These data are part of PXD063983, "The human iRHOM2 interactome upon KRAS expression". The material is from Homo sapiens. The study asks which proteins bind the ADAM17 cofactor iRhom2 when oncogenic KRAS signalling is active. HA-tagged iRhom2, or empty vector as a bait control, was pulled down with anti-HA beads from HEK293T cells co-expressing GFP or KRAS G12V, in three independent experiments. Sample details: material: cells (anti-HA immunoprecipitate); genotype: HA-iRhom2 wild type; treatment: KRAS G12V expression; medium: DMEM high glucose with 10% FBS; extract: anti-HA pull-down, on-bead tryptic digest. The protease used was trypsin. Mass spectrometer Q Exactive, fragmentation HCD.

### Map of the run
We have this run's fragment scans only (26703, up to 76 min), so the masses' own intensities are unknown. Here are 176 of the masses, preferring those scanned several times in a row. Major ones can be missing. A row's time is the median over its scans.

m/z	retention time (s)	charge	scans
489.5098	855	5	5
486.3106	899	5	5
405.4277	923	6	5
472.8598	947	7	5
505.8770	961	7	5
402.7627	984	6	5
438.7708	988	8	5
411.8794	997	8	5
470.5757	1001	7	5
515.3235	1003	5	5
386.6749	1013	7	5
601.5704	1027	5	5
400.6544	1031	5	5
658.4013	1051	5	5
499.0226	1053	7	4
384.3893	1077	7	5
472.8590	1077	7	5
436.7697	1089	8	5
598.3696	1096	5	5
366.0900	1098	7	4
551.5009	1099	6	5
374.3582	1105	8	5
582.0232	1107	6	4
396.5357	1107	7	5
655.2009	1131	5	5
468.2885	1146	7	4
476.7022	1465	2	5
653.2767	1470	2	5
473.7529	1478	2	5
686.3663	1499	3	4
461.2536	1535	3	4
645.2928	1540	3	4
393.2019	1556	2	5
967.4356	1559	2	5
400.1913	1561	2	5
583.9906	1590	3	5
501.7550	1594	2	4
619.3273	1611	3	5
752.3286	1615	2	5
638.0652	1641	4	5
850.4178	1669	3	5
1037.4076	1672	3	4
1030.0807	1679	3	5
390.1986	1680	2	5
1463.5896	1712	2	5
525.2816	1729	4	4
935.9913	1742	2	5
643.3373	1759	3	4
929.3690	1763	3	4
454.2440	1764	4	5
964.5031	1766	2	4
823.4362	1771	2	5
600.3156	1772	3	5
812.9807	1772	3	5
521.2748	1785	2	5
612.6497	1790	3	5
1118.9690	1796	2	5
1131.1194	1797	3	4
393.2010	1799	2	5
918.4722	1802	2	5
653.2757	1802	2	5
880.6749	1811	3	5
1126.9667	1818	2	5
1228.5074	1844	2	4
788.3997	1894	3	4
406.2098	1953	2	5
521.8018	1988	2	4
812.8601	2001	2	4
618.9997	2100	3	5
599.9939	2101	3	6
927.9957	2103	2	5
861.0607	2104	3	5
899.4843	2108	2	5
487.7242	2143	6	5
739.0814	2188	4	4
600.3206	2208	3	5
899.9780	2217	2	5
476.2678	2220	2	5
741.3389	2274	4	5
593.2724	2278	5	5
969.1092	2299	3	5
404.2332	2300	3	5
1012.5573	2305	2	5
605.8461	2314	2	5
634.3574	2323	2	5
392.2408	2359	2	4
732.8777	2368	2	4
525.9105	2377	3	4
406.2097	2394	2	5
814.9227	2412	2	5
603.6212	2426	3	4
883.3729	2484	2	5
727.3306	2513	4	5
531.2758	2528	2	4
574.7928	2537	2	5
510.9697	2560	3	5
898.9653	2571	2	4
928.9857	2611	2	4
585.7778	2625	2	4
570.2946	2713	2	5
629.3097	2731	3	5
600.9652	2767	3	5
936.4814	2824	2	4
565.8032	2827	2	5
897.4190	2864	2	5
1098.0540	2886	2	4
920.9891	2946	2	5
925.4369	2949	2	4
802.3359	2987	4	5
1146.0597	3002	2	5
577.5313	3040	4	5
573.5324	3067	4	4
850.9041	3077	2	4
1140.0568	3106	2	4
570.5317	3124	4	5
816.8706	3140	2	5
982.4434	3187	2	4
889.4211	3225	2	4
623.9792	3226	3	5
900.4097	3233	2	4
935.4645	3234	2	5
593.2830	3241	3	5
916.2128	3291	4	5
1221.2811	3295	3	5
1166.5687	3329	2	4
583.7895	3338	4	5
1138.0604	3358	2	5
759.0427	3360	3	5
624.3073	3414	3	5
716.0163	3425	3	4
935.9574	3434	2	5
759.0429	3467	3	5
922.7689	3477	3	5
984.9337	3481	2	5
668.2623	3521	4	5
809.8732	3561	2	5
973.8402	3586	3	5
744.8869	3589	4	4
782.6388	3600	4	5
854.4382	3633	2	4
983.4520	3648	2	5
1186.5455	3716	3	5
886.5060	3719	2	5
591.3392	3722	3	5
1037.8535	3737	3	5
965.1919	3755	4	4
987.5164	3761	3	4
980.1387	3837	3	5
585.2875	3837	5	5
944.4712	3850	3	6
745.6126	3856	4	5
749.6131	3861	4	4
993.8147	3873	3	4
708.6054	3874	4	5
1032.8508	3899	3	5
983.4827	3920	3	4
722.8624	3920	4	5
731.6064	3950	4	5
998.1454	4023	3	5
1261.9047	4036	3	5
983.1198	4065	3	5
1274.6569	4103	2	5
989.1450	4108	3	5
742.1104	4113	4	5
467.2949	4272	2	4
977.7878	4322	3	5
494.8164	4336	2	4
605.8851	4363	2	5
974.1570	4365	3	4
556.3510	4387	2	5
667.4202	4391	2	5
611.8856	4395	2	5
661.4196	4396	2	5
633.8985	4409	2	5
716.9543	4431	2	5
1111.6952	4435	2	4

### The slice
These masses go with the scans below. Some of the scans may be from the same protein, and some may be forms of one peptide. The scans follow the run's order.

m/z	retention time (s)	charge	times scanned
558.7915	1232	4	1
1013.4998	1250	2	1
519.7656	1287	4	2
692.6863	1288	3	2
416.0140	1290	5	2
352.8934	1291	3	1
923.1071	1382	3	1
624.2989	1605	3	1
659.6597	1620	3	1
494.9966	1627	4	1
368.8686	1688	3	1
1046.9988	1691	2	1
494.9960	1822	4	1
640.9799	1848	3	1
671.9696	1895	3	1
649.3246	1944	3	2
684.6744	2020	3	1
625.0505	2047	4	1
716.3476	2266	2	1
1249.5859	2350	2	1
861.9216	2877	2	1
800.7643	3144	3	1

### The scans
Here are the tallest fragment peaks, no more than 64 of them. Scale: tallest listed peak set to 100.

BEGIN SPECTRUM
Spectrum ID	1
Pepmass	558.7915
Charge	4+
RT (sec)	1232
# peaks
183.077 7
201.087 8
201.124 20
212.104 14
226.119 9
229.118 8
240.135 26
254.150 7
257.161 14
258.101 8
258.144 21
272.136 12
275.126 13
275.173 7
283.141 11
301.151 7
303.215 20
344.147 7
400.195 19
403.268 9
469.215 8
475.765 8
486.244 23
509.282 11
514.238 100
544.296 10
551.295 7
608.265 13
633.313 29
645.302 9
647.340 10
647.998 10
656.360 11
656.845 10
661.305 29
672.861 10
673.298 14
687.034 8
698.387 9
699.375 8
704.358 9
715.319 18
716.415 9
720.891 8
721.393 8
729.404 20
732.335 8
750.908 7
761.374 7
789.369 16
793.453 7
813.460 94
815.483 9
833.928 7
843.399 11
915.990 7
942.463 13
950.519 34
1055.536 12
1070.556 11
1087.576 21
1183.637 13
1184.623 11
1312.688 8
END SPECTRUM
Identified fragments:
- int AE-H2O, 183.077
- int AE, 201.087
- int PN, 212.104
- int EK-H2O, 240.135
- int EK, 258.144
- b2, 272.136
- int HH, 275.126
- int AGAT, 301.151
- y2, 303.215
- b3, 400.195
- y8++, 475.765
- a4, 486.244
- b4, 514.238
- y9++, 544.296
- b12-NH3++, 633.313
- b5, 661.305
- y6-NH3, 699.375
- b6-NH3, 715.319
- y6, 716.415
- y14++, 750.908
- a7, 761.374
- b7, 789.369
- y7, 813.460
- y8, 950.519
- y9-NH3, 1070.556
- y9, 1087.576
- y10-NH3, 1183.637
Possible peptides:
1) RDQNFAGATAIHHPNVAEKR | 0.99
From: Lysyl endopeptidase (Q7M135, Lysobacter enzymogenes), a common contaminant

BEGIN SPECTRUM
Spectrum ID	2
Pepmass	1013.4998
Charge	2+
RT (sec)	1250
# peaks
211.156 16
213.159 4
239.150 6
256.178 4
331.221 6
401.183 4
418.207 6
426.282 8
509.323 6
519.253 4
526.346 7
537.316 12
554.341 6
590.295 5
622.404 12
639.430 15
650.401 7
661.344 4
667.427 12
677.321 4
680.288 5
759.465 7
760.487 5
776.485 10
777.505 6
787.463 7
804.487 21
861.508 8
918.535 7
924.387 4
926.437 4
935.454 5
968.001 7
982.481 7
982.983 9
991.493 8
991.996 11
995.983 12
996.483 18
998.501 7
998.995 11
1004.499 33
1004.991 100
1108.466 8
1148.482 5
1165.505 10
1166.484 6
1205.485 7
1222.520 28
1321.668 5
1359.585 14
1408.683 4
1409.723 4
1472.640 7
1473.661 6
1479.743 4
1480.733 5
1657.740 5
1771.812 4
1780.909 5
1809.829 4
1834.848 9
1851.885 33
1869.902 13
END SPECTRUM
Identified fragments:
- int VL, 213.159
- b2-NH3, 239.150
- b2, 256.178
- y4-NH3, 401.183
- y4, 418.207
- b4, 426.282
- y5, 519.253
- a5, 526.346
- b5-NH3, 537.316
- b5, 554.341
- y6, 590.295
- a6, 639.430
- b6-NH3, 650.401
- b6, 667.427
- y7, 677.321
- y14++, 680.288
- b7-NH3, 787.463
- b7, 804.487
- b8, 861.508
- b9, 918.535
- y9, 924.387
- b19++, 926.437
- y19++, 935.454
- precursor-H2O++, 1004.499
- precursor-NH3++, 1004.991
- y11, 1108.466
- y12-NH3, 1148.482
- y12, 1165.505
- y13-NH3, 1205.485
- y13, 1222.520
- y14, 1359.585
- y15, 1472.640
- y17, 1657.740
- b19-NH3, 1834.848
- b19, 1851.885
- y19, 1869.902
Possible peptides:
1) RVLGQLHGGPSSC[+57.0215]SATGADR | 0.99
From: Lysyl endopeptidase (Q7M135, Lysobacter enzymogenes), a common contaminant

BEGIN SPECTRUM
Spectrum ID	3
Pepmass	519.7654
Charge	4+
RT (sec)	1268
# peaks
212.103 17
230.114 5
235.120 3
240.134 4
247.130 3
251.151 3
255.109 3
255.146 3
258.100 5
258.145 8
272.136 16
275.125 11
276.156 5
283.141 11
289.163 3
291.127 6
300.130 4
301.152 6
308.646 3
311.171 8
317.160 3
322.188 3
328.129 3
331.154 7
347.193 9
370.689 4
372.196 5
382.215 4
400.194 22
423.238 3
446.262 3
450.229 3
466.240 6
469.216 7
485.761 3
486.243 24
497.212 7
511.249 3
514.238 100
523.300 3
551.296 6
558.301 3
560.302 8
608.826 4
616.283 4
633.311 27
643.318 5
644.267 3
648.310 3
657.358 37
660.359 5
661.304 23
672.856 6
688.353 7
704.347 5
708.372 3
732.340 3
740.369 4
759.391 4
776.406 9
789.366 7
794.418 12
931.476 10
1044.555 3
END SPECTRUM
Compared with scan 1, this peptide measures about 156.10 Da lighter. Recurring here: scan 1's b2, b3, b4, b5 and b7. Shifted by that mass, divided by the ion's charge: that scan's y6 to 560.302 (y5 here), y7 to 657.358 (y6 here), y8 to 794.418 (y7 here), y9 to 931.476 (y8 here), y9++ to 466.240 (y8++ here).
Identified fragments:
- int PN, 212.103
- int GAT, 230.114
- int HP, 235.120
- int HH-CO, 247.130
- int IH, 251.151
- b2-NH3, 255.109
- y2-H2O, 258.145
- b2, 272.136
- int HH, 275.125
- y2, 276.156
- int AGAT, 301.152
- int PNV, 311.171
- int AIH, 322.188
- b5++, 331.154
- y3, 347.193
- a3, 372.196
- b3, 400.194
- int TAIH, 423.238
- y4, 446.262
- y8++, 466.240
- a4, 486.243
- b4-NH3, 497.212
- int PNVAE, 511.249
- b4, 514.238
- y10++, 558.301
- y5, 560.302
- y11++, 608.826
- b12-NH3++, 633.311
- y6, 657.358
- b5, 661.304
- y13++, 672.856
- a6, 704.347
- y14++, 708.372
- b6, 732.340
- y7-H2O, 776.406
- b7, 789.366
- y7, 794.418
- y8, 931.476
- y9, 1044.555
Possible peptides:
1) RDQNFAGATAIHHPNVAEK | 0.99
From: Lysyl endopeptidase (Q7M135, Lysobacter enzymogenes), a common contaminant

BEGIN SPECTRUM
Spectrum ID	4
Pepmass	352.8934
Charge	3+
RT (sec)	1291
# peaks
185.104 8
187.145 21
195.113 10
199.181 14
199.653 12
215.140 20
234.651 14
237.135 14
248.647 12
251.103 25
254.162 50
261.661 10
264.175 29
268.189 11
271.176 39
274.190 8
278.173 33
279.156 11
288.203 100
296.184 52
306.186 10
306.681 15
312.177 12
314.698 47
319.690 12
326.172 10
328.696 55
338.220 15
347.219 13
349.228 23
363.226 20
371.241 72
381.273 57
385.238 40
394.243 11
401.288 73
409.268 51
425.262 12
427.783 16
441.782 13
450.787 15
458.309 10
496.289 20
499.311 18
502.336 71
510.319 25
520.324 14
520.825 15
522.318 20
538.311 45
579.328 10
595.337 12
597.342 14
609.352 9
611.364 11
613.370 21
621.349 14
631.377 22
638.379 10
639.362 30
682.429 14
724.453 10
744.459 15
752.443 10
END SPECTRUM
Identified fragments:
- int TL-CO, 187.145
- int TL, 215.140
- y2-NH3, 271.176
- b4++, 278.173
- y2, 288.203
- b2-NH3, 296.184
- b5-H2O++, 319.690
- b5++, 328.696
- precursor-NH3+++, 347.219
- b6++, 385.238
- y3, 401.288
- b3-NH3, 409.268
- b7++, 441.782
- y7++, 450.787
- y4, 502.336
- b4-NH3, 538.311
- y5-H2O, 613.370
- y5, 631.377
- b5-H2O, 638.379
- b5-NH3, 639.362
- y6, 744.459
- b6-NH3, 752.443
Possible peptides:
1) RRLETLLR | 0.99
From: BAG family molecular chaperone regulator 2 (BAG2, O95816)

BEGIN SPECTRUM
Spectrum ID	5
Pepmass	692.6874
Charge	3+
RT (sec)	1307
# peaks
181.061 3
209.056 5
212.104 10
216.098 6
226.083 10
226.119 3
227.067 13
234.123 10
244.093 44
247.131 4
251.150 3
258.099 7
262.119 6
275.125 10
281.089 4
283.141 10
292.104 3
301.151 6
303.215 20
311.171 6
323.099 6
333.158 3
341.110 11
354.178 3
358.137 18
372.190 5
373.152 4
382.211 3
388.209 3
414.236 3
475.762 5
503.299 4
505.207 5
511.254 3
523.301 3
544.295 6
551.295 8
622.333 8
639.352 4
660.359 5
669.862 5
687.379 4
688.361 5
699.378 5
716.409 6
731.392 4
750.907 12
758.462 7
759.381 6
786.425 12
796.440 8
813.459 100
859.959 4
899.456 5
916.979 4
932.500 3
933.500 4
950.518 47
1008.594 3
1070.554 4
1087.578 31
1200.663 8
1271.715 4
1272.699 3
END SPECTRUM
Relative to scan 1, this peptide measures about 156.10 Da lighter. Recurring here: that scan's y2, y6, y7, y8, y8++, y9, y9++ and y14++. Moved by the same mass: that scan's b3 to 244.093 (b2 here), b4 to 358.137 (b3 here), b5 to 505.207 (b4 here).
Identified fragments:
- int PN, 212.104
- a2, 216.098
- b2-H2O, 226.083
- b2-NH3, 227.067
- int NF-CO, 234.123
- b2, 244.093
- int HH-CO, 247.131
- int IH, 251.150
- int NF, 262.119
- int HH, 275.125
- int AGAT, 301.151
- y2, 303.215
- int PNV, 311.171
- int NFA, 333.158
- b3-NH3, 341.110
- b3, 358.137
- int PNVA, 382.211
- int IHH, 388.209
- y8++, 475.762
- y4, 503.299
- b4, 505.207
- int PNVAE, 511.254
- y9++, 544.295
- int PNVAEK, 639.352
- y6-NH3, 699.378
- y6, 716.409
- y14++, 750.907
- y15++, 786.425
- y7-NH3, 796.440
- y7, 813.459
- y16++, 859.959
- y17++, 916.979
- y8-H2O, 932.500
- y8-NH3, 933.500
- y8, 950.518
- y9-NH3, 1070.554
- y9, 1087.578
- y10, 1200.663
Possible peptides:
1) DQNFAGATAIHHPNVAEKR | 0.99
From: Lysyl endopeptidase (Q7M135, Lysobacter enzymogenes), a common contaminant

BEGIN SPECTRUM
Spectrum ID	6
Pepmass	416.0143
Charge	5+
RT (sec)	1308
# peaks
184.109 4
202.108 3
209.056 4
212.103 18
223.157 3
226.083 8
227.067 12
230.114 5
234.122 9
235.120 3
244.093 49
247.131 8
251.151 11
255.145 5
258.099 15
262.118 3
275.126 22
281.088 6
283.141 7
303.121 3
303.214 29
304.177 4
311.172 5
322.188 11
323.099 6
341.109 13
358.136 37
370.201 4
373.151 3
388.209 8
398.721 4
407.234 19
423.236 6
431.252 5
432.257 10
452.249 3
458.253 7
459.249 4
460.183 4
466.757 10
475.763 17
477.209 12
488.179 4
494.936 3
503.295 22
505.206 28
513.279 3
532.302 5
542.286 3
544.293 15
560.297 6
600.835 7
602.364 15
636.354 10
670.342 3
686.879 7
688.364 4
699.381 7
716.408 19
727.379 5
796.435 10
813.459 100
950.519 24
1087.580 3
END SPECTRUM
Same neutral mass as scan 5, in a different charge state and at about the same time. The peaks in common include that scan's y2, y4, y6, y7, y8, y8++, y9 and y9++.
Identified fragments:
- int PN-CO, 184.109
- int PN, 212.103
- int IH-CO, 223.157
- b2-H2O, 226.083
- b2-NH3, 227.067
- int GAT, 230.114
- int NF-CO, 234.122
- int HP, 235.120
- b2, 244.093
- int HH-CO, 247.131
- int IH, 251.151
- int NF, 262.118
- int HH, 275.126
- y2, 303.214
- int PNV, 311.172
- int AIH, 322.188
- b3-NH3, 341.109
- b3, 358.136
- int IHH, 388.209
- y7-NH3++, 398.721
- y7++, 407.234
- int TAIH, 423.236
- y3, 432.257
- y12+++, 458.253
- int AIHH, 459.249
- y8-H2O++, 466.757
- y8++, 475.763
- a4, 477.209
- b4-NH3, 488.179
- y4, 503.295
- b4, 505.206
- y9++, 544.293
- y10++, 600.835
- y5, 602.364
- y11++, 636.354
- y12++, 686.879
- y6-NH3, 699.381
- y6, 716.408
- y7-NH3, 796.435
- y7, 813.459
- y8, 950.519
- y9, 1087.580
Possible peptides:
1) DQNFAGATAIHHPNVAEKR | 0.99
From: Lysyl endopeptidase (Q7M135, Lysobacter enzymogenes), a common contaminant

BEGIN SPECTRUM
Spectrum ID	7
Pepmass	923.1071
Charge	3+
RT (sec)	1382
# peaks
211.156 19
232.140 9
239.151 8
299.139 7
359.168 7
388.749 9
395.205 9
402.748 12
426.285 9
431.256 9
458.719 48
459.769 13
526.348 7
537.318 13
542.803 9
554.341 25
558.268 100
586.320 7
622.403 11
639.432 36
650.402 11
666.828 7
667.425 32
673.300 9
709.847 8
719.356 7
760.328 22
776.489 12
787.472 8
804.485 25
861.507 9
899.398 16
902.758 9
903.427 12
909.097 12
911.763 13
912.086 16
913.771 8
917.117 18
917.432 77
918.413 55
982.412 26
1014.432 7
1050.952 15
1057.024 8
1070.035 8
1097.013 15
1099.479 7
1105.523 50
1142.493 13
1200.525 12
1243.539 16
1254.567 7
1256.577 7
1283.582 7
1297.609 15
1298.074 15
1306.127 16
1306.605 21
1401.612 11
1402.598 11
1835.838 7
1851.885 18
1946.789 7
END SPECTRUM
Relative to scan 2, this peptide measures about 741.31 Da heavier. Recurring here: that scan's b4, b5, b6, b7, b8 and b19. Shifted by that mass, divided by the ion's charge: that scan's y14++ to 1050.952 (y20++ here).
Identified fragments:
- y2, 232.140
- b2-NH3, 239.151
- int DRS, 359.168
- y3, 395.205
- b7++, 402.748
- b4, 426.285
- b8++, 431.256
- y7++, 458.719
- b9++, 459.769
- a5, 526.348
- b5-NH3, 537.318
- b11-H2O++, 542.803
- b5, 554.341
- y4, 558.268
- b12-H2O++, 586.320
- a6, 639.432
- b6-NH3, 650.402
- b13-NH3++, 666.828
- b6, 667.425
- y5, 673.300
- b14-H2O++, 709.847
- y6, 760.328
- a7, 776.489
- b7-NH3, 787.472
- b7, 804.485
- b8, 861.507
- y7-NH3, 899.398
- precursor-NH3+++, 917.432
- y19++, 982.412
- y8-NH3, 1014.432
- y20++, 1050.952
- b22-NH3++, 1097.013
- b22++, 1105.523
- y10-NH3, 1142.493
- y11-NH3, 1243.539
- y24++, 1256.577
- y25-NH3++, 1297.609
- y13-NH3, 1401.612
- b19, 1851.885
- y19-NH3, 1946.789
Possible peptides:
1) RVLGQLHGGPSSC[+57.0215]SATGADRSDYYGR | 0.99
From: Lysyl endopeptidase (Q7M135, Lysobacter enzymogenes), a common contaminant

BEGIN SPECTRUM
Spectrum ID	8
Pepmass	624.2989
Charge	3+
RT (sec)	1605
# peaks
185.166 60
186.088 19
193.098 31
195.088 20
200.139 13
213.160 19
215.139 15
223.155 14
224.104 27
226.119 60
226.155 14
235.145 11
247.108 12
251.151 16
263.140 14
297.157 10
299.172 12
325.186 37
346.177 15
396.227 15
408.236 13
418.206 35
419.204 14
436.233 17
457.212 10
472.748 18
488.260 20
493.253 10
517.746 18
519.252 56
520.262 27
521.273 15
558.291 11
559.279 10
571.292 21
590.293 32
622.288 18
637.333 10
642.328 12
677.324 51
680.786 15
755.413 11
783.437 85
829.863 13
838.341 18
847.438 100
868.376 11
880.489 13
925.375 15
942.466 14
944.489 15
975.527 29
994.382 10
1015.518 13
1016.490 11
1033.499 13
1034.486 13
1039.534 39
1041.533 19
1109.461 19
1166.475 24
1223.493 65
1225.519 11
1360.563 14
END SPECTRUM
Identified fragments: no assignments
Possible peptides: unknown

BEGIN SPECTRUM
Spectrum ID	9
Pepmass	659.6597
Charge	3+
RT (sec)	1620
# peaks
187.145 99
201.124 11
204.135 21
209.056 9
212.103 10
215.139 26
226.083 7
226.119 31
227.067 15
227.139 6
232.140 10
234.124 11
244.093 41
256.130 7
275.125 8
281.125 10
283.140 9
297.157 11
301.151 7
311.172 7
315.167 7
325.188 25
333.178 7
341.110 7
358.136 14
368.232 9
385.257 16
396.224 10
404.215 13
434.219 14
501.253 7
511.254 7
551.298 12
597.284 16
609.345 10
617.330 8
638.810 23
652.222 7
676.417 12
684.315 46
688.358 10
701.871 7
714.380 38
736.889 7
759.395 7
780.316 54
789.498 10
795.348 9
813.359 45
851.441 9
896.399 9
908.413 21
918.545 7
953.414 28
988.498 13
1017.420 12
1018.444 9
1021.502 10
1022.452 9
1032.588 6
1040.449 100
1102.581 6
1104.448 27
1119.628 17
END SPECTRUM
Compared with scan 6, the neutral mass is about 99.08 Da lighter. Recurring here: scan 6's b2 and b3. Shifted by that mass: scan 6's y2 to 204.135 (y1 here), y3 to 333.178 (y2 here), y4 to 404.215 (y3 here), y6 to 617.330 (y5 here), y7 to 714.380 (y6 here).
Identified fragments:
- y1, 204.135
- b2-H2O, 226.083
- b2-NH3, 227.067
- b2, 244.093
- y2-H2O, 315.167
- y2, 333.178
- b3-NH3, 341.110
- b3, 358.136
- y3, 404.215
- y9++, 551.298
- y5, 617.330
- y6, 714.380
- y14++, 736.889
- y7, 851.441
- y8, 988.498
Possible peptides:
1) DQNFAGATAIHHPNVAEK[+57.0215] | 0.60
2) DQNFAGATAIHHPNVAE[+57.0215]K | 0.15
3) none of these | 0.25
From: Lysyl endopeptidase (Q7M135, Lysobacter enzymogenes), a common contaminant, if the peptide is right

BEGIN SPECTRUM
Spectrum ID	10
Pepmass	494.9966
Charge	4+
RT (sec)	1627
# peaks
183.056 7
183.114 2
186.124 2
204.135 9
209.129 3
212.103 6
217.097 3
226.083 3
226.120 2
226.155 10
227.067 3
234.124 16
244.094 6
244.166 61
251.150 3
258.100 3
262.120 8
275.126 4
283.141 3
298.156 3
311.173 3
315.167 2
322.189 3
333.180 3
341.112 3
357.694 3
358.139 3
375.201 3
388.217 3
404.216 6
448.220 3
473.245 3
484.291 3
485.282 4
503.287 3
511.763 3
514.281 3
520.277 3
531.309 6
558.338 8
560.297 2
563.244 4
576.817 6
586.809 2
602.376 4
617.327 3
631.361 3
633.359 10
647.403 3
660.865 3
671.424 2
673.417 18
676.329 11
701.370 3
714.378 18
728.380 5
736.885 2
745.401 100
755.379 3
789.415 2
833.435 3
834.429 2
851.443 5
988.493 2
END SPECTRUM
Compared with scan 6, this peptide measures about 99.08 Da lighter. Recurring here: that scan's b2 and b3. Moved by the same mass: scan 6's y2 to 204.135 (y1 here), y3 to 333.180 (y2 here), y4 to 404.216 (y3 here), y5 to 503.287 (y4 here), y6 to 617.327 (y5 here).
Identified fragments:
- y1-H2O, 186.124
- y1, 204.135
- b2-H2O, 226.083
- b2-NH3, 227.067
- b2, 244.094
- y2-H2O, 315.167
- y2, 333.180
- b3-NH3, 341.112
- y6++, 357.694
- b3, 358.139
- y3, 404.216
- y4, 503.287
- y10++, 586.809
- y5, 617.327
- y13++, 701.370
- y6, 714.378
- y14-NH3++, 728.380
- y14++, 736.885
- y7-H2O, 833.435
- y7, 851.443
- y8, 988.493
Possible peptides:
1) DQNFAGATAIHHPNVAEK[+57.0215] | 0.65
2) DQNFAGATAIHHPNVAE[+57.0215]K | 0.10
3) none of these | 0.25
From: Lysyl endopeptidase (Q7M135, Lysobacter enzymogenes), a common contaminant, if the peptide is right

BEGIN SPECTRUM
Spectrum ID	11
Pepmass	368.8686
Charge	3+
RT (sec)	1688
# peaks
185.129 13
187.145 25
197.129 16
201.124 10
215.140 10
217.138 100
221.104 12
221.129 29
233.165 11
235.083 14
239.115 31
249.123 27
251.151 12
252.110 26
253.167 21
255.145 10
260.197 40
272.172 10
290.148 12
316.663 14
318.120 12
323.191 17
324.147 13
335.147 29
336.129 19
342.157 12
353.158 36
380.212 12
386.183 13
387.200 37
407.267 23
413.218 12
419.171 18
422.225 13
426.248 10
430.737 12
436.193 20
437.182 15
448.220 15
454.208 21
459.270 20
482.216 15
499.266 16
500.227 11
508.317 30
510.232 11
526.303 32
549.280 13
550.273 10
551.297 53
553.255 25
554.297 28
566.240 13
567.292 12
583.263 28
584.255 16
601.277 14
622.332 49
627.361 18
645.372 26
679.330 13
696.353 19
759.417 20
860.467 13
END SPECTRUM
Identified fragments:
- a2, 217.138
- y2, 260.197
- y5++, 323.191
- int TNH-H2O, 335.147
- int TNH, 353.158
- y6++, 380.212
- int HTF, 386.183
- y3, 407.267
- y7-NH3++, 422.225
- y7++, 430.737
- int TNHT, 454.208
- int HTFI, 499.266
- int NHTF, 500.227
- y4, 508.317
- y5-H2O, 627.361
- y5, 645.372
- y6, 759.417
- y7, 860.467
Possible peptides:
1) MLTNHTFIK | 0.99
From: Dual specificity mitogen-activated protein kinase kinase 2 (MAP2K2, P36507)

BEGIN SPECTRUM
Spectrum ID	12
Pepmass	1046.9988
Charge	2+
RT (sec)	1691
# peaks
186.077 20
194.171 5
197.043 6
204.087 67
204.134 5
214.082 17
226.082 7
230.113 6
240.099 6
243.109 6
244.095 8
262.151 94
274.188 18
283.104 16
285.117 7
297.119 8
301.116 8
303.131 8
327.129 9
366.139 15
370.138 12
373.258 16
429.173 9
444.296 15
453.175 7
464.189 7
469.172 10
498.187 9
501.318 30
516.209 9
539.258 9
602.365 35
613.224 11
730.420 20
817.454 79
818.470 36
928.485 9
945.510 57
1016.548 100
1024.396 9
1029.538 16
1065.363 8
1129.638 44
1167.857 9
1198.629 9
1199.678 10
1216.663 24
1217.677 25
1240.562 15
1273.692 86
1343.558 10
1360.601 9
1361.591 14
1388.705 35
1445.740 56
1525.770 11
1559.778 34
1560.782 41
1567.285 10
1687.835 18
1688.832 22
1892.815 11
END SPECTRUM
Identified fragments:
- b3-H2O, 214.082
- int QT, 230.113
- int GAN, 243.109
- y2, 274.188
- b4-H2O, 301.116
- int SSGA, 303.131
- y3, 373.258
- y4, 444.296
- y5, 501.318
- b7-H2O, 516.209
- y6, 602.365
- y7, 730.420
- y8, 817.454
- y9-NH3, 928.485
- y9, 945.510
- y10, 1016.548
- y11, 1129.638
- y12, 1216.663
- y13, 1273.692
- y14, 1388.705
- y15, 1445.740
- y16, 1559.778
- y16 iso1, 1560.782
- y18, 1687.835
- y18 iso1, 1688.832
Possible peptides:
1) GSSSSGANGDGSLAQSQTGAVVR | 0.99
From: Lysyl endopeptidase (Q7M135, Lysobacter enzymogenes), a common contaminant

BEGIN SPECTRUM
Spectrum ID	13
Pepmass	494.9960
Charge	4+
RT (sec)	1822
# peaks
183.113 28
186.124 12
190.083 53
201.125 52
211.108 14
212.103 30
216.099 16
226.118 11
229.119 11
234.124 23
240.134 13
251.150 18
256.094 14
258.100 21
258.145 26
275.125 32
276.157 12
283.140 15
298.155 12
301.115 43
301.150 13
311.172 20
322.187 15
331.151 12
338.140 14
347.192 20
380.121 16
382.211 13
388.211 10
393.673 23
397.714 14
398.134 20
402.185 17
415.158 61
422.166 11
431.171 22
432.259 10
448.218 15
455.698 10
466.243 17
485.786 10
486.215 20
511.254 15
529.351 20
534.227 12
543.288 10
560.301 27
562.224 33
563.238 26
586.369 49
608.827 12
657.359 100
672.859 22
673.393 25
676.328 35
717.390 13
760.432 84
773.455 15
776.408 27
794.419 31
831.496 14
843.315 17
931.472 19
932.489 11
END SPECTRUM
Compared with scan 3, this peptide measures about 99.08 Da lighter. The peaks in common include that scan's y3, y5, y6, y7, y8, y8++, y11++ and y13++. Moved by the same mass: that scan's b3 to 301.115 (b2 here), b4 to 415.158 (b3 here), b5 to 562.224 (b4 here).
Identified fragments:
- y2-H2O, 258.145
- y2, 276.157
- b2, 301.115
- int AGAT, 301.150
- int PNV, 311.172
- int AIH, 322.187
- y3, 347.192
- int PNVA, 382.211
- int IHH, 388.211
- y7++, 397.714
- b3-NH3, 398.134
- b3, 415.158
- y8++, 466.243
- int PNVAE, 511.254
- y5, 560.301
- b4, 562.224
- y11++, 608.827
- y6, 657.359
- y13++, 672.859
- y7-H2O, 776.408
- y7, 794.419
- y8, 931.472
Possible peptides:
1) [+57.0215]-DQNFAGATAIHHPNVAEK | 0.70
2) D[+57.0215]QNFAGATAIHHPNVAEK | 0.05
3) none of these | 0.25
From: Lysyl endopeptidase (Q7M135, Lysobacter enzymogenes), a common contaminant, if the peptide is right

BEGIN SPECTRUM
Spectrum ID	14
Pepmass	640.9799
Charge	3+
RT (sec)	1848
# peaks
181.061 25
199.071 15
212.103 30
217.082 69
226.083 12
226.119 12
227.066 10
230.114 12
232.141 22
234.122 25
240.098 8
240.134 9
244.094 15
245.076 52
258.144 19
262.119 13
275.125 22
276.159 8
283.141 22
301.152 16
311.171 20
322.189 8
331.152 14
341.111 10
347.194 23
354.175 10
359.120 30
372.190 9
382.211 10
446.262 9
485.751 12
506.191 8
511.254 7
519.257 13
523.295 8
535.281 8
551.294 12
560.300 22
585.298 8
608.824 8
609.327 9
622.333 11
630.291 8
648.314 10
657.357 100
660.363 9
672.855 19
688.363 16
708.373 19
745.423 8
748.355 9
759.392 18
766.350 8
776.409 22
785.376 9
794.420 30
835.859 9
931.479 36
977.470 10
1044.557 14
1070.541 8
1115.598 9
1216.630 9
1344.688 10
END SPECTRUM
Compared with scan 3, this peptide measures about 155.11 Da lighter. The peaks in common include scan 3's y5, y6, y7, y8, y9, y11++, y13++ and y14++. Shifted by that mass: scan 3's b4 to 359.120 (b3 here), b5 to 506.191 (b4 here).
Identified fragments:
- int PN, 212.103
- b2-H2O, 226.083
- b2-NH3, 227.066
- int GAT, 230.114
- b2, 244.094
- y2-H2O, 258.144
- int HH, 275.125
- y2, 276.159
- int AGAT, 301.152
- int PNV, 311.171
- int AIH, 322.189
- b3-H2O, 341.111
- y3, 347.194
- b3, 359.120
- int PNVA, 382.211
- y4, 446.262
- b4, 506.191
- int PNVAE, 511.254
- y5, 560.300
- y11++, 608.824
- y11++ iso1, 609.327
- y6, 657.357
- y13++, 672.855
- y14++, 708.373
- y7-H2O, 776.409
- y7, 794.420
- y8, 931.479
- y9, 1044.557
- y10, 1115.598
- y11, 1216.630
- y13, 1344.688
Possible peptides:
1) DQN[+0.9840]FAGATAIHHPNVAEK | 0.85
2) DQ[+0.9840]NFAGATAIHHPNVAEK | 0.10
From: Lysyl endopeptidase (Q7M135, Lysobacter enzymogenes), a common contaminant

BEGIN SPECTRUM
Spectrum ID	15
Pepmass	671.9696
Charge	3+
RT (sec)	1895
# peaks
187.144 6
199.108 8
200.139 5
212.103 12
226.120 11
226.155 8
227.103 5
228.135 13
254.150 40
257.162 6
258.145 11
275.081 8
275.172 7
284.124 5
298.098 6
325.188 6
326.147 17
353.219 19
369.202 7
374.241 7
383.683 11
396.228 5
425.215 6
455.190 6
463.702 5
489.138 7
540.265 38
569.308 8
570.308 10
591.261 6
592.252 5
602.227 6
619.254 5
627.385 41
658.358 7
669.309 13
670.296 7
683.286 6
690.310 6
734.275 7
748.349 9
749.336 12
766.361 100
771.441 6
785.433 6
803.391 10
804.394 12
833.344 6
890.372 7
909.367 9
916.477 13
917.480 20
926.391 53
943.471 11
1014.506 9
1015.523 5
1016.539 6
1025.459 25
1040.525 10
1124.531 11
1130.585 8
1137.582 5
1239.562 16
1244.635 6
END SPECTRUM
Identified fragments:
- int PE-CO, 199.108
- int NI-CO, 200.139
- b3-H2O, 226.120
- int PE, 227.103
- int NI, 228.135
- int C[+57.0215]N, 275.081
- int PEG, 284.124
- y6-H2O++, 326.147
- y3, 369.202
- y7++, 383.683
- y8-NH3++, 455.190
- y8++, 463.702
- y5, 540.265
- int PEGNGH, 592.252
- y6, 669.309
- y7-H2O, 748.349
- y7-NH3, 749.336
- y7, 766.361
- b9, 890.372
- y8-NH3, 909.367
- y8, 926.391
- y9, 1025.459
- y10, 1124.531
- y11, 1239.562
Possible peptides:
1) GVSGSC[+57.0215]NIDVVC[+57.0215]PEGNGHR | 0.90
From: Lysyl endopeptidase (Q7M135, Lysobacter enzymogenes), a common contaminant

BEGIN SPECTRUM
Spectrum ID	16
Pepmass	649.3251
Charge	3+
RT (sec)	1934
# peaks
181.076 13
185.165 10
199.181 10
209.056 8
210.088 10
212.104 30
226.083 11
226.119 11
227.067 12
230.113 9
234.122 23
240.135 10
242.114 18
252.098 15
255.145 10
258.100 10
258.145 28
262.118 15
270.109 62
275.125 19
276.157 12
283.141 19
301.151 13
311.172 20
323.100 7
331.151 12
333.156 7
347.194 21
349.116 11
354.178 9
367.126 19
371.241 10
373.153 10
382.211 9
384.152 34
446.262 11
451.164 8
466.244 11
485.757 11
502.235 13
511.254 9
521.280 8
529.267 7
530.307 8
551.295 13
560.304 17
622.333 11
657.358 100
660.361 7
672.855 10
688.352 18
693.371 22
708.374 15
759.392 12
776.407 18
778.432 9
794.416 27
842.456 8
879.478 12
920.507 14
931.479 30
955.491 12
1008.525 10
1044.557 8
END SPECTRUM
Compared with scan 14, this peptide measures about 25.04 Da heavier. The peaks in common include that scan's y4, y5, y6, y7, y8, y9, y13++ and y14++. Moved by the same mass: that scan's b3 to 384.152.
Identified fragments:
- int PN, 212.104
- int GAT, 230.113
- int NF-CO, 234.122
- a2, 242.114
- b2-H2O, 252.098
- y2-H2O, 258.145
- int NF, 262.118
- b2, 270.109
- int HH, 275.125
- y2, 276.157
- int AGAT, 301.151
- int PNV, 311.172
- int NFA, 333.156
- y3, 347.194
- b3-NH3, 367.126
- int PNVA, 382.211
- b3, 384.152
- y4, 446.262
- y8++, 466.244
- int PNVAE, 511.254
- y5, 560.304
- y6, 657.358
- y13++, 672.855
- y14++, 708.374
- y7-H2O, 776.407
- y7, 794.416
- y8, 931.479
- y9, 1044.557
Possible peptides:
1) [+26.0157]-DQNFAGATAIHHPNVAEK | 0.90
From: Lysyl endopeptidase (Q7M135, Lysobacter enzymogenes), a common contaminant

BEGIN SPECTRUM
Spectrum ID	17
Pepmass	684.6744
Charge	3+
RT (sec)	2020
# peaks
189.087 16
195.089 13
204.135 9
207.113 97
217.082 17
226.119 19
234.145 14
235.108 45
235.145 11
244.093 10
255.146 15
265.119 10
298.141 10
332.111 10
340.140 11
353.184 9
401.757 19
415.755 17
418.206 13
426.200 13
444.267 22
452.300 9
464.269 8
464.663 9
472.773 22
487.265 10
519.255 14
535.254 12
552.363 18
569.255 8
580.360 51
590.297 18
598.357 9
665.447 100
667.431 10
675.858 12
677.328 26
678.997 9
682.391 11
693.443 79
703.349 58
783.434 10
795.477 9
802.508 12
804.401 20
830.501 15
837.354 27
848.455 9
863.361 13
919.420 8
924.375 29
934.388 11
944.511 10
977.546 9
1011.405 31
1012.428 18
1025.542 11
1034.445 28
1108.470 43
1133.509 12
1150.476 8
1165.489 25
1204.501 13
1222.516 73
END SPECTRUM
Compared with scan 2, the neutral mass is about 26.02 Da heavier. Shared peaks include scan 2's y4, y5, y6, y7, y9, y11, y12 and y13. Shifted by that mass: that scan's b4 to 452.300, b5 to 580.360, b6 to 693.443, b7 to 830.501.
Identified fragments:
- int HG, 195.089
- int GAD, 244.093
- b7++, 415.755
- y4, 418.206
- b8++, 444.267
- b4, 452.300
- b9-NH3++, 464.269
- b9++, 472.773
- y5, 519.255
- a5, 552.363
- b5, 580.360
- y6, 590.297
- a6, 665.447
- y7, 677.328
- precursor-NH3+++, 678.997
- b6, 693.443
- a7, 802.508
- b7, 830.501
- y8, 837.354
- y9, 924.375
- y10, 1011.405
- y11, 1108.470
- y12, 1165.489
- y13-H2O, 1204.501
- y13, 1222.516
Possible peptides:
1) [+26.0157]-RVLGQLHGGPSSC[+57.0215]SATGADR | 0.85
2) none of these | 0.15
From: Lysyl endopeptidase (Q7M135, Lysobacter enzymogenes), a common contaminant

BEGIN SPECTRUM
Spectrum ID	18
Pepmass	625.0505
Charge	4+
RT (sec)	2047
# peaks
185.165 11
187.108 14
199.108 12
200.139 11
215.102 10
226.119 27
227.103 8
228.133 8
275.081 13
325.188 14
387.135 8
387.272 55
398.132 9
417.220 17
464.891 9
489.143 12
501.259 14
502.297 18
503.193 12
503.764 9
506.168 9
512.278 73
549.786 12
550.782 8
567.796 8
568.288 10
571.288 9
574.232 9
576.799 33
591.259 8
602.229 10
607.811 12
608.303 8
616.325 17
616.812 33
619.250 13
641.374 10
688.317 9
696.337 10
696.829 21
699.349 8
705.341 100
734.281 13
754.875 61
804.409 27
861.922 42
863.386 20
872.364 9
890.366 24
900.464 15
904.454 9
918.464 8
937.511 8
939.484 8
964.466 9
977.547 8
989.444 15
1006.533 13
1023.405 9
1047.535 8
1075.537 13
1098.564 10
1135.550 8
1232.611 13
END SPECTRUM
Identified fragments:
- int VS, 187.108
- int PE-CO, 199.108
- int NI-CO, 200.139
- int DV, 215.102
- b3-H2O, 226.119
- int PE, 227.103
- int NI, 228.133
- int C[+57.0215]N, 275.081
- int C[+57.0215]PE, 387.135
- y3, 387.272
- y11+++, 417.220
- y4, 502.297
- int C[+57.0215]NID, 503.193
- y9-NH3++, 503.764
- y9++, 512.278
- y10-H2O++, 567.796
- y10-NH3++, 568.288
- y10++, 576.799
- y11-H2O++, 616.325
- y11-NH3++, 616.812
- y5-NH3, 641.374
- y12-H2O++, 696.337
- y12-NH3++, 696.829
- y12++, 705.341
- y13++, 754.875
- y14++, 804.409
- y15++, 861.922
- b9-H2O, 872.364
- b9, 890.366
- y16++, 918.464
- b10, 989.444
- y11-NH3, 1232.611
Possible peptides:
1) GVSGSC[+57.0215]NIDVVC[+57.0215]PEGNGHRDVIR | 0.90
From: Lysyl endopeptidase (Q7M135, Lysobacter enzymogenes), a common contaminant

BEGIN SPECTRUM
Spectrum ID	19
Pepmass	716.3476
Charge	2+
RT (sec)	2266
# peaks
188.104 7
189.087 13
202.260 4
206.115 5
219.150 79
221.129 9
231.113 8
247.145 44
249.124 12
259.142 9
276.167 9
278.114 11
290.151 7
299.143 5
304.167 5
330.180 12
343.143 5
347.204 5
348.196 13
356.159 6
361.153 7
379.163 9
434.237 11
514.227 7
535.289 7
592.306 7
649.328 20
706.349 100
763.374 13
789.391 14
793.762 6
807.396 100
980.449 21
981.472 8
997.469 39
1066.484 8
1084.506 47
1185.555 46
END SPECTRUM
Identified fragments:
- int TS, 189.087
- a2, 219.150
- int FT-CO, 221.129
- int FT-H2O, 231.113
- b2, 247.145
- int FT, 249.124
- y2-NH3, 259.142
- y2, 276.167
- int SW[+3.9949], 278.114
- b3-H2O, 330.180
- y3, 347.204
- b3, 348.196
- int TSW[+3.9949]-H2O, 361.153
- int TSW[+3.9949], 379.163
- y4, 434.237
- y5, 535.289
- y6, 592.306
- y7, 649.328
- y8, 706.349
- y9-H2O, 789.391
- y9, 807.396
- b10-H2O, 980.449
- y10, 997.469
- y11-H2O, 1066.484
- y11, 1084.506
- y12, 1185.555
Possible peptides:
1) VFTSW[+3.9949]TGGGTSATR | 0.90
From: Lysyl endopeptidase (Q7M135, Lysobacter enzymogenes), a common contaminant

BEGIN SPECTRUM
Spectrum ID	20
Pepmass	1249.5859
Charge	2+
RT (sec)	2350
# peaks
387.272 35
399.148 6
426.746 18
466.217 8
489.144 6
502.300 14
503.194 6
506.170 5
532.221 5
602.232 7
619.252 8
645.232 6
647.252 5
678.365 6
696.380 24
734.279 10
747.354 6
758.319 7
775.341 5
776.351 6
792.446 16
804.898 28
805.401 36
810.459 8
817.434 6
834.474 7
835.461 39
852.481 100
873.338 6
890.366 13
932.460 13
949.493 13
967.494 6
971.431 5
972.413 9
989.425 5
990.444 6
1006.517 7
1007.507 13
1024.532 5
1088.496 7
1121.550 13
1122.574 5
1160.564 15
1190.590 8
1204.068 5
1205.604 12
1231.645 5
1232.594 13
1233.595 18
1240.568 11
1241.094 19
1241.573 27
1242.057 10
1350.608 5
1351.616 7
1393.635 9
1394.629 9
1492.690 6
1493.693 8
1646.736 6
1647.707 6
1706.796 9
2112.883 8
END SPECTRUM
Compared with scan 18, the neutral mass is about 0.98 Da heavier. Recurring here: that scan's b9, b10, y3 and y4. Shifted by that mass, divided by the ion's charge: scan 18's y14++ to 804.898.
Identified fragments:
- y3, 387.272
- int PEGN[+0.9840], 399.148
- int N[+0.9840]GHR, 466.217
- y4, 502.300
- int C[+57.0215]NID, 503.194
- b7-NH3, 645.232
- b8-NH3, 758.319
- b8, 775.341
- y14++, 804.898
- y14++ iso1, 805.401
- y7-H2O, 834.474
- y7-NH3, 835.461
- y7, 852.481
- b9-NH3, 873.338
- b9, 890.366
- y8-H2O, 949.493
- y8, 967.494
- b10-H2O, 971.431
- b10-NH3, 972.413
- b10, 989.425
- y9-H2O, 1006.517
- y9-NH3, 1007.507
- y9, 1024.532
- b11, 1088.496
- y11-NH3, 1233.595
- precursor-H2O++, 1240.568
- y12-NH3, 1393.635
- y12-NH3 iso1, 1394.629
- y13-NH3, 1492.690
- y13-NH3 iso1, 1493.693
- y15-NH3, 1706.796
Possible peptides:
1) GVSGSC[+57.0215]NIDVVC[+57.0215]PEGN[+0.9840]GHRDVIR | 0.90
From: Lysyl endopeptidase (Q7M135, Lysobacter enzymogenes), a common contaminant

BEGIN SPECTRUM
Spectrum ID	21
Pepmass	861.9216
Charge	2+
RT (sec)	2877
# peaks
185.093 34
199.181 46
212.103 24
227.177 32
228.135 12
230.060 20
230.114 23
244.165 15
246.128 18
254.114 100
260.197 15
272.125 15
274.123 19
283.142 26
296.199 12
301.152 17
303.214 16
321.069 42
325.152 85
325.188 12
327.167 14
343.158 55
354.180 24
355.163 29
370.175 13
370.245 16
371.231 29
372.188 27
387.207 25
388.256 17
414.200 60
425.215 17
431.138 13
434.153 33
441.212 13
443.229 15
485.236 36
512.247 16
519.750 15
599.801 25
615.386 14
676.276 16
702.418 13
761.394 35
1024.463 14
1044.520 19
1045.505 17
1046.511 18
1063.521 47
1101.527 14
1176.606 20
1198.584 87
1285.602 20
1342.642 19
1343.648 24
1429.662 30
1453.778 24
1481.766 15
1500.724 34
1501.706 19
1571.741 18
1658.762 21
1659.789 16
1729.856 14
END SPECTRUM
Identified fragments:
- a2, 199.181
- b2, 227.177
- y2, 260.197
- y3-H2O, 370.245
- y3-NH3, 371.231
- b3, 387.207
- y3, 388.256
- y5, 615.386
- y6, 702.418
- y9-H2O, 1045.505
- y9-H2O iso1, 1046.511
- y9, 1063.521
- y10, 1176.606
Possible peptides:
1) ILC[+57.0215]C[+57.0215]ISC[+57.0215]NSNIQIK | 0.99
From: Nuclear pore complex protein Nup205 (NUP205, Q92621)

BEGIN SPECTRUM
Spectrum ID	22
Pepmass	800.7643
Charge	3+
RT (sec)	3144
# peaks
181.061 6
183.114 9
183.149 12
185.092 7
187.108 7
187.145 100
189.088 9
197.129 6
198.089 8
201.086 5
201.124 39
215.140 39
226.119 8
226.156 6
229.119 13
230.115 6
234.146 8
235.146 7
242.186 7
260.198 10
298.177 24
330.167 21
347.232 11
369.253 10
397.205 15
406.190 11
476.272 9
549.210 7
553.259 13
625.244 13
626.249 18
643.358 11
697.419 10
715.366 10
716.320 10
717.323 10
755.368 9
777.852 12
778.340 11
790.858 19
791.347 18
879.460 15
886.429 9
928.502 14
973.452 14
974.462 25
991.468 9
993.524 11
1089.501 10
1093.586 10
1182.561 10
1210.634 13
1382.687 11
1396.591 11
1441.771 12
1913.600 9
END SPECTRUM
Identified fragments:
- a2, 187.145
- b2-H2O, 197.129
- b2, 215.140
- y2-H2O, 242.186
- y2, 260.198
- b3-H2O, 298.177
- int TVE, 330.167
- y3, 347.232
- y4, 476.272
- b6, 643.358
- y6-H2O, 715.366
- y15++, 879.460
- y17++, 993.524
- y19++, 1093.586
- y10-H2O, 1210.634
Possible peptides:
1) TLTVEVSVETIRNPQQEESLK | 0.60
2) TLTVEVSVETIRN[+0.9840]PQQQESLK | 0.10
3) TLTVEVSVETIRNPQ[+0.9840]QQESLK | 0.05
4) TLTVEVSVETIRNPQQQESLK picked at isotope +1 | 0.05
5) none of these | 0.20

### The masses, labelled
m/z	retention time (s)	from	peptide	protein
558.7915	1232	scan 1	RDQNFAGATAIHHPNVAEKR	Lysyl endopeptidase (Q7M135) of Lysobacter enzymogenes, a contaminant
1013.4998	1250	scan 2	RVLGQLHGGPSSC[+57.0215]SATGADR	Lysyl endopeptidase (Q7M135) of Lysobacter enzymogenes, a contaminant
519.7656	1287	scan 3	RDQNFAGATAIHHPNVAEK	Lysyl endopeptidase (Q7M135) of Lysobacter enzymogenes, a contaminant
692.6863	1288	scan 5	DQNFAGATAIHHPNVAEKR	Lysyl endopeptidase (Q7M135) of Lysobacter enzymogenes, a contaminant
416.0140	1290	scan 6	DQNFAGATAIHHPNVAEKR	Lysyl endopeptidase (Q7M135) of Lysobacter enzymogenes, a contaminant
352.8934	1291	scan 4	RRLETLLR	BAG2
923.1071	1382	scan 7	RVLGQLHGGPSSC[+57.0215]SATGADRSDYYGR	Lysyl endopeptidase (Q7M135) of Lysobacter enzymogenes, a contaminant
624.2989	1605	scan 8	unknown	-
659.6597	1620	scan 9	DQNFAGATAIHHPNVAEK[+57.0215] (uncertain)	Lysyl endopeptidase (Q7M135) of Lysobacter enzymogenes, a contaminant, if the peptide is right
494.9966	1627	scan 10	DQNFAGATAIHHPNVAEK[+57.0215] (uncertain)	Lysyl endopeptidase (Q7M135) of Lysobacter enzymogenes, a contaminant, if the peptide is right
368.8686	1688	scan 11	MLTNHTFIK	MAP2K2
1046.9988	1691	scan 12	GSSSSGANGDGSLAQSQTGAVVR	Lysyl endopeptidase (Q7M135) of Lysobacter enzymogenes, a contaminant
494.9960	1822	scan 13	[+57.0215]-DQNFAGATAIHHPNVAEK (uncertain)	Lysyl endopeptidase (Q7M135) of Lysobacter enzymogenes, a contaminant, if the peptide is right
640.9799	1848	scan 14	DQN[+0.9840]FAGATAIHHPNVAEK (site uncertain)	Lysyl endopeptidase (Q7M135) of Lysobacter enzymogenes, a contaminant
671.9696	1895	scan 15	GVSGSC[+57.0215]NIDVVC[+57.0215]PEGNGHR	Lysyl endopeptidase (Q7M135) of Lysobacter enzymogenes, a contaminant
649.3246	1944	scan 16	[+26.0157]-DQNFAGATAIHHPNVAEK	Lysyl endopeptidase (Q7M135) of Lysobacter enzymogenes, a contaminant
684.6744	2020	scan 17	[+26.0157]-RVLGQLHGGPSSC[+57.0215]SATGADR	Lysyl endopeptidase (Q7M135) of Lysobacter enzymogenes, a contaminant
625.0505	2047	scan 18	GVSGSC[+57.0215]NIDVVC[+57.0215]PEGNGHRDVIR	Lysyl endopeptidase (Q7M135) of Lysobacter enzymogenes, a contaminant
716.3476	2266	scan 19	VFTSW[+3.9949]TGGGTSATR	Lysyl endopeptidase (Q7M135) of Lysobacter enzymogenes, a contaminant
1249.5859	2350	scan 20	GVSGSC[+57.0215]NIDVVC[+57.0215]PEGN[+0.9840]GHRDVIR	Lysyl endopeptidase (Q7M135) of Lysobacter enzymogenes, a contaminant
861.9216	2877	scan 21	ILC[+57.0215]C[+57.0215]ISC[+57.0215]NSNIQIK	NUP205
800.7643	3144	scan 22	TLTVEVSVETIRNPQQEESLK (uncertain)	-

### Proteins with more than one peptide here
- Scans 1, 2, 3, 5, 6, 7, 12, 14, 15, 16, 17, 18, 19 and 20: 10 peptides of Lysyl endopeptidase (Q7M135, Lysobacter enzymogenes), a common contaminant. These scans cover residues 1-23, 84-106, 137-156 and 204-243 of its 269 residues. Scans 9, 10 and 13 may belong here too.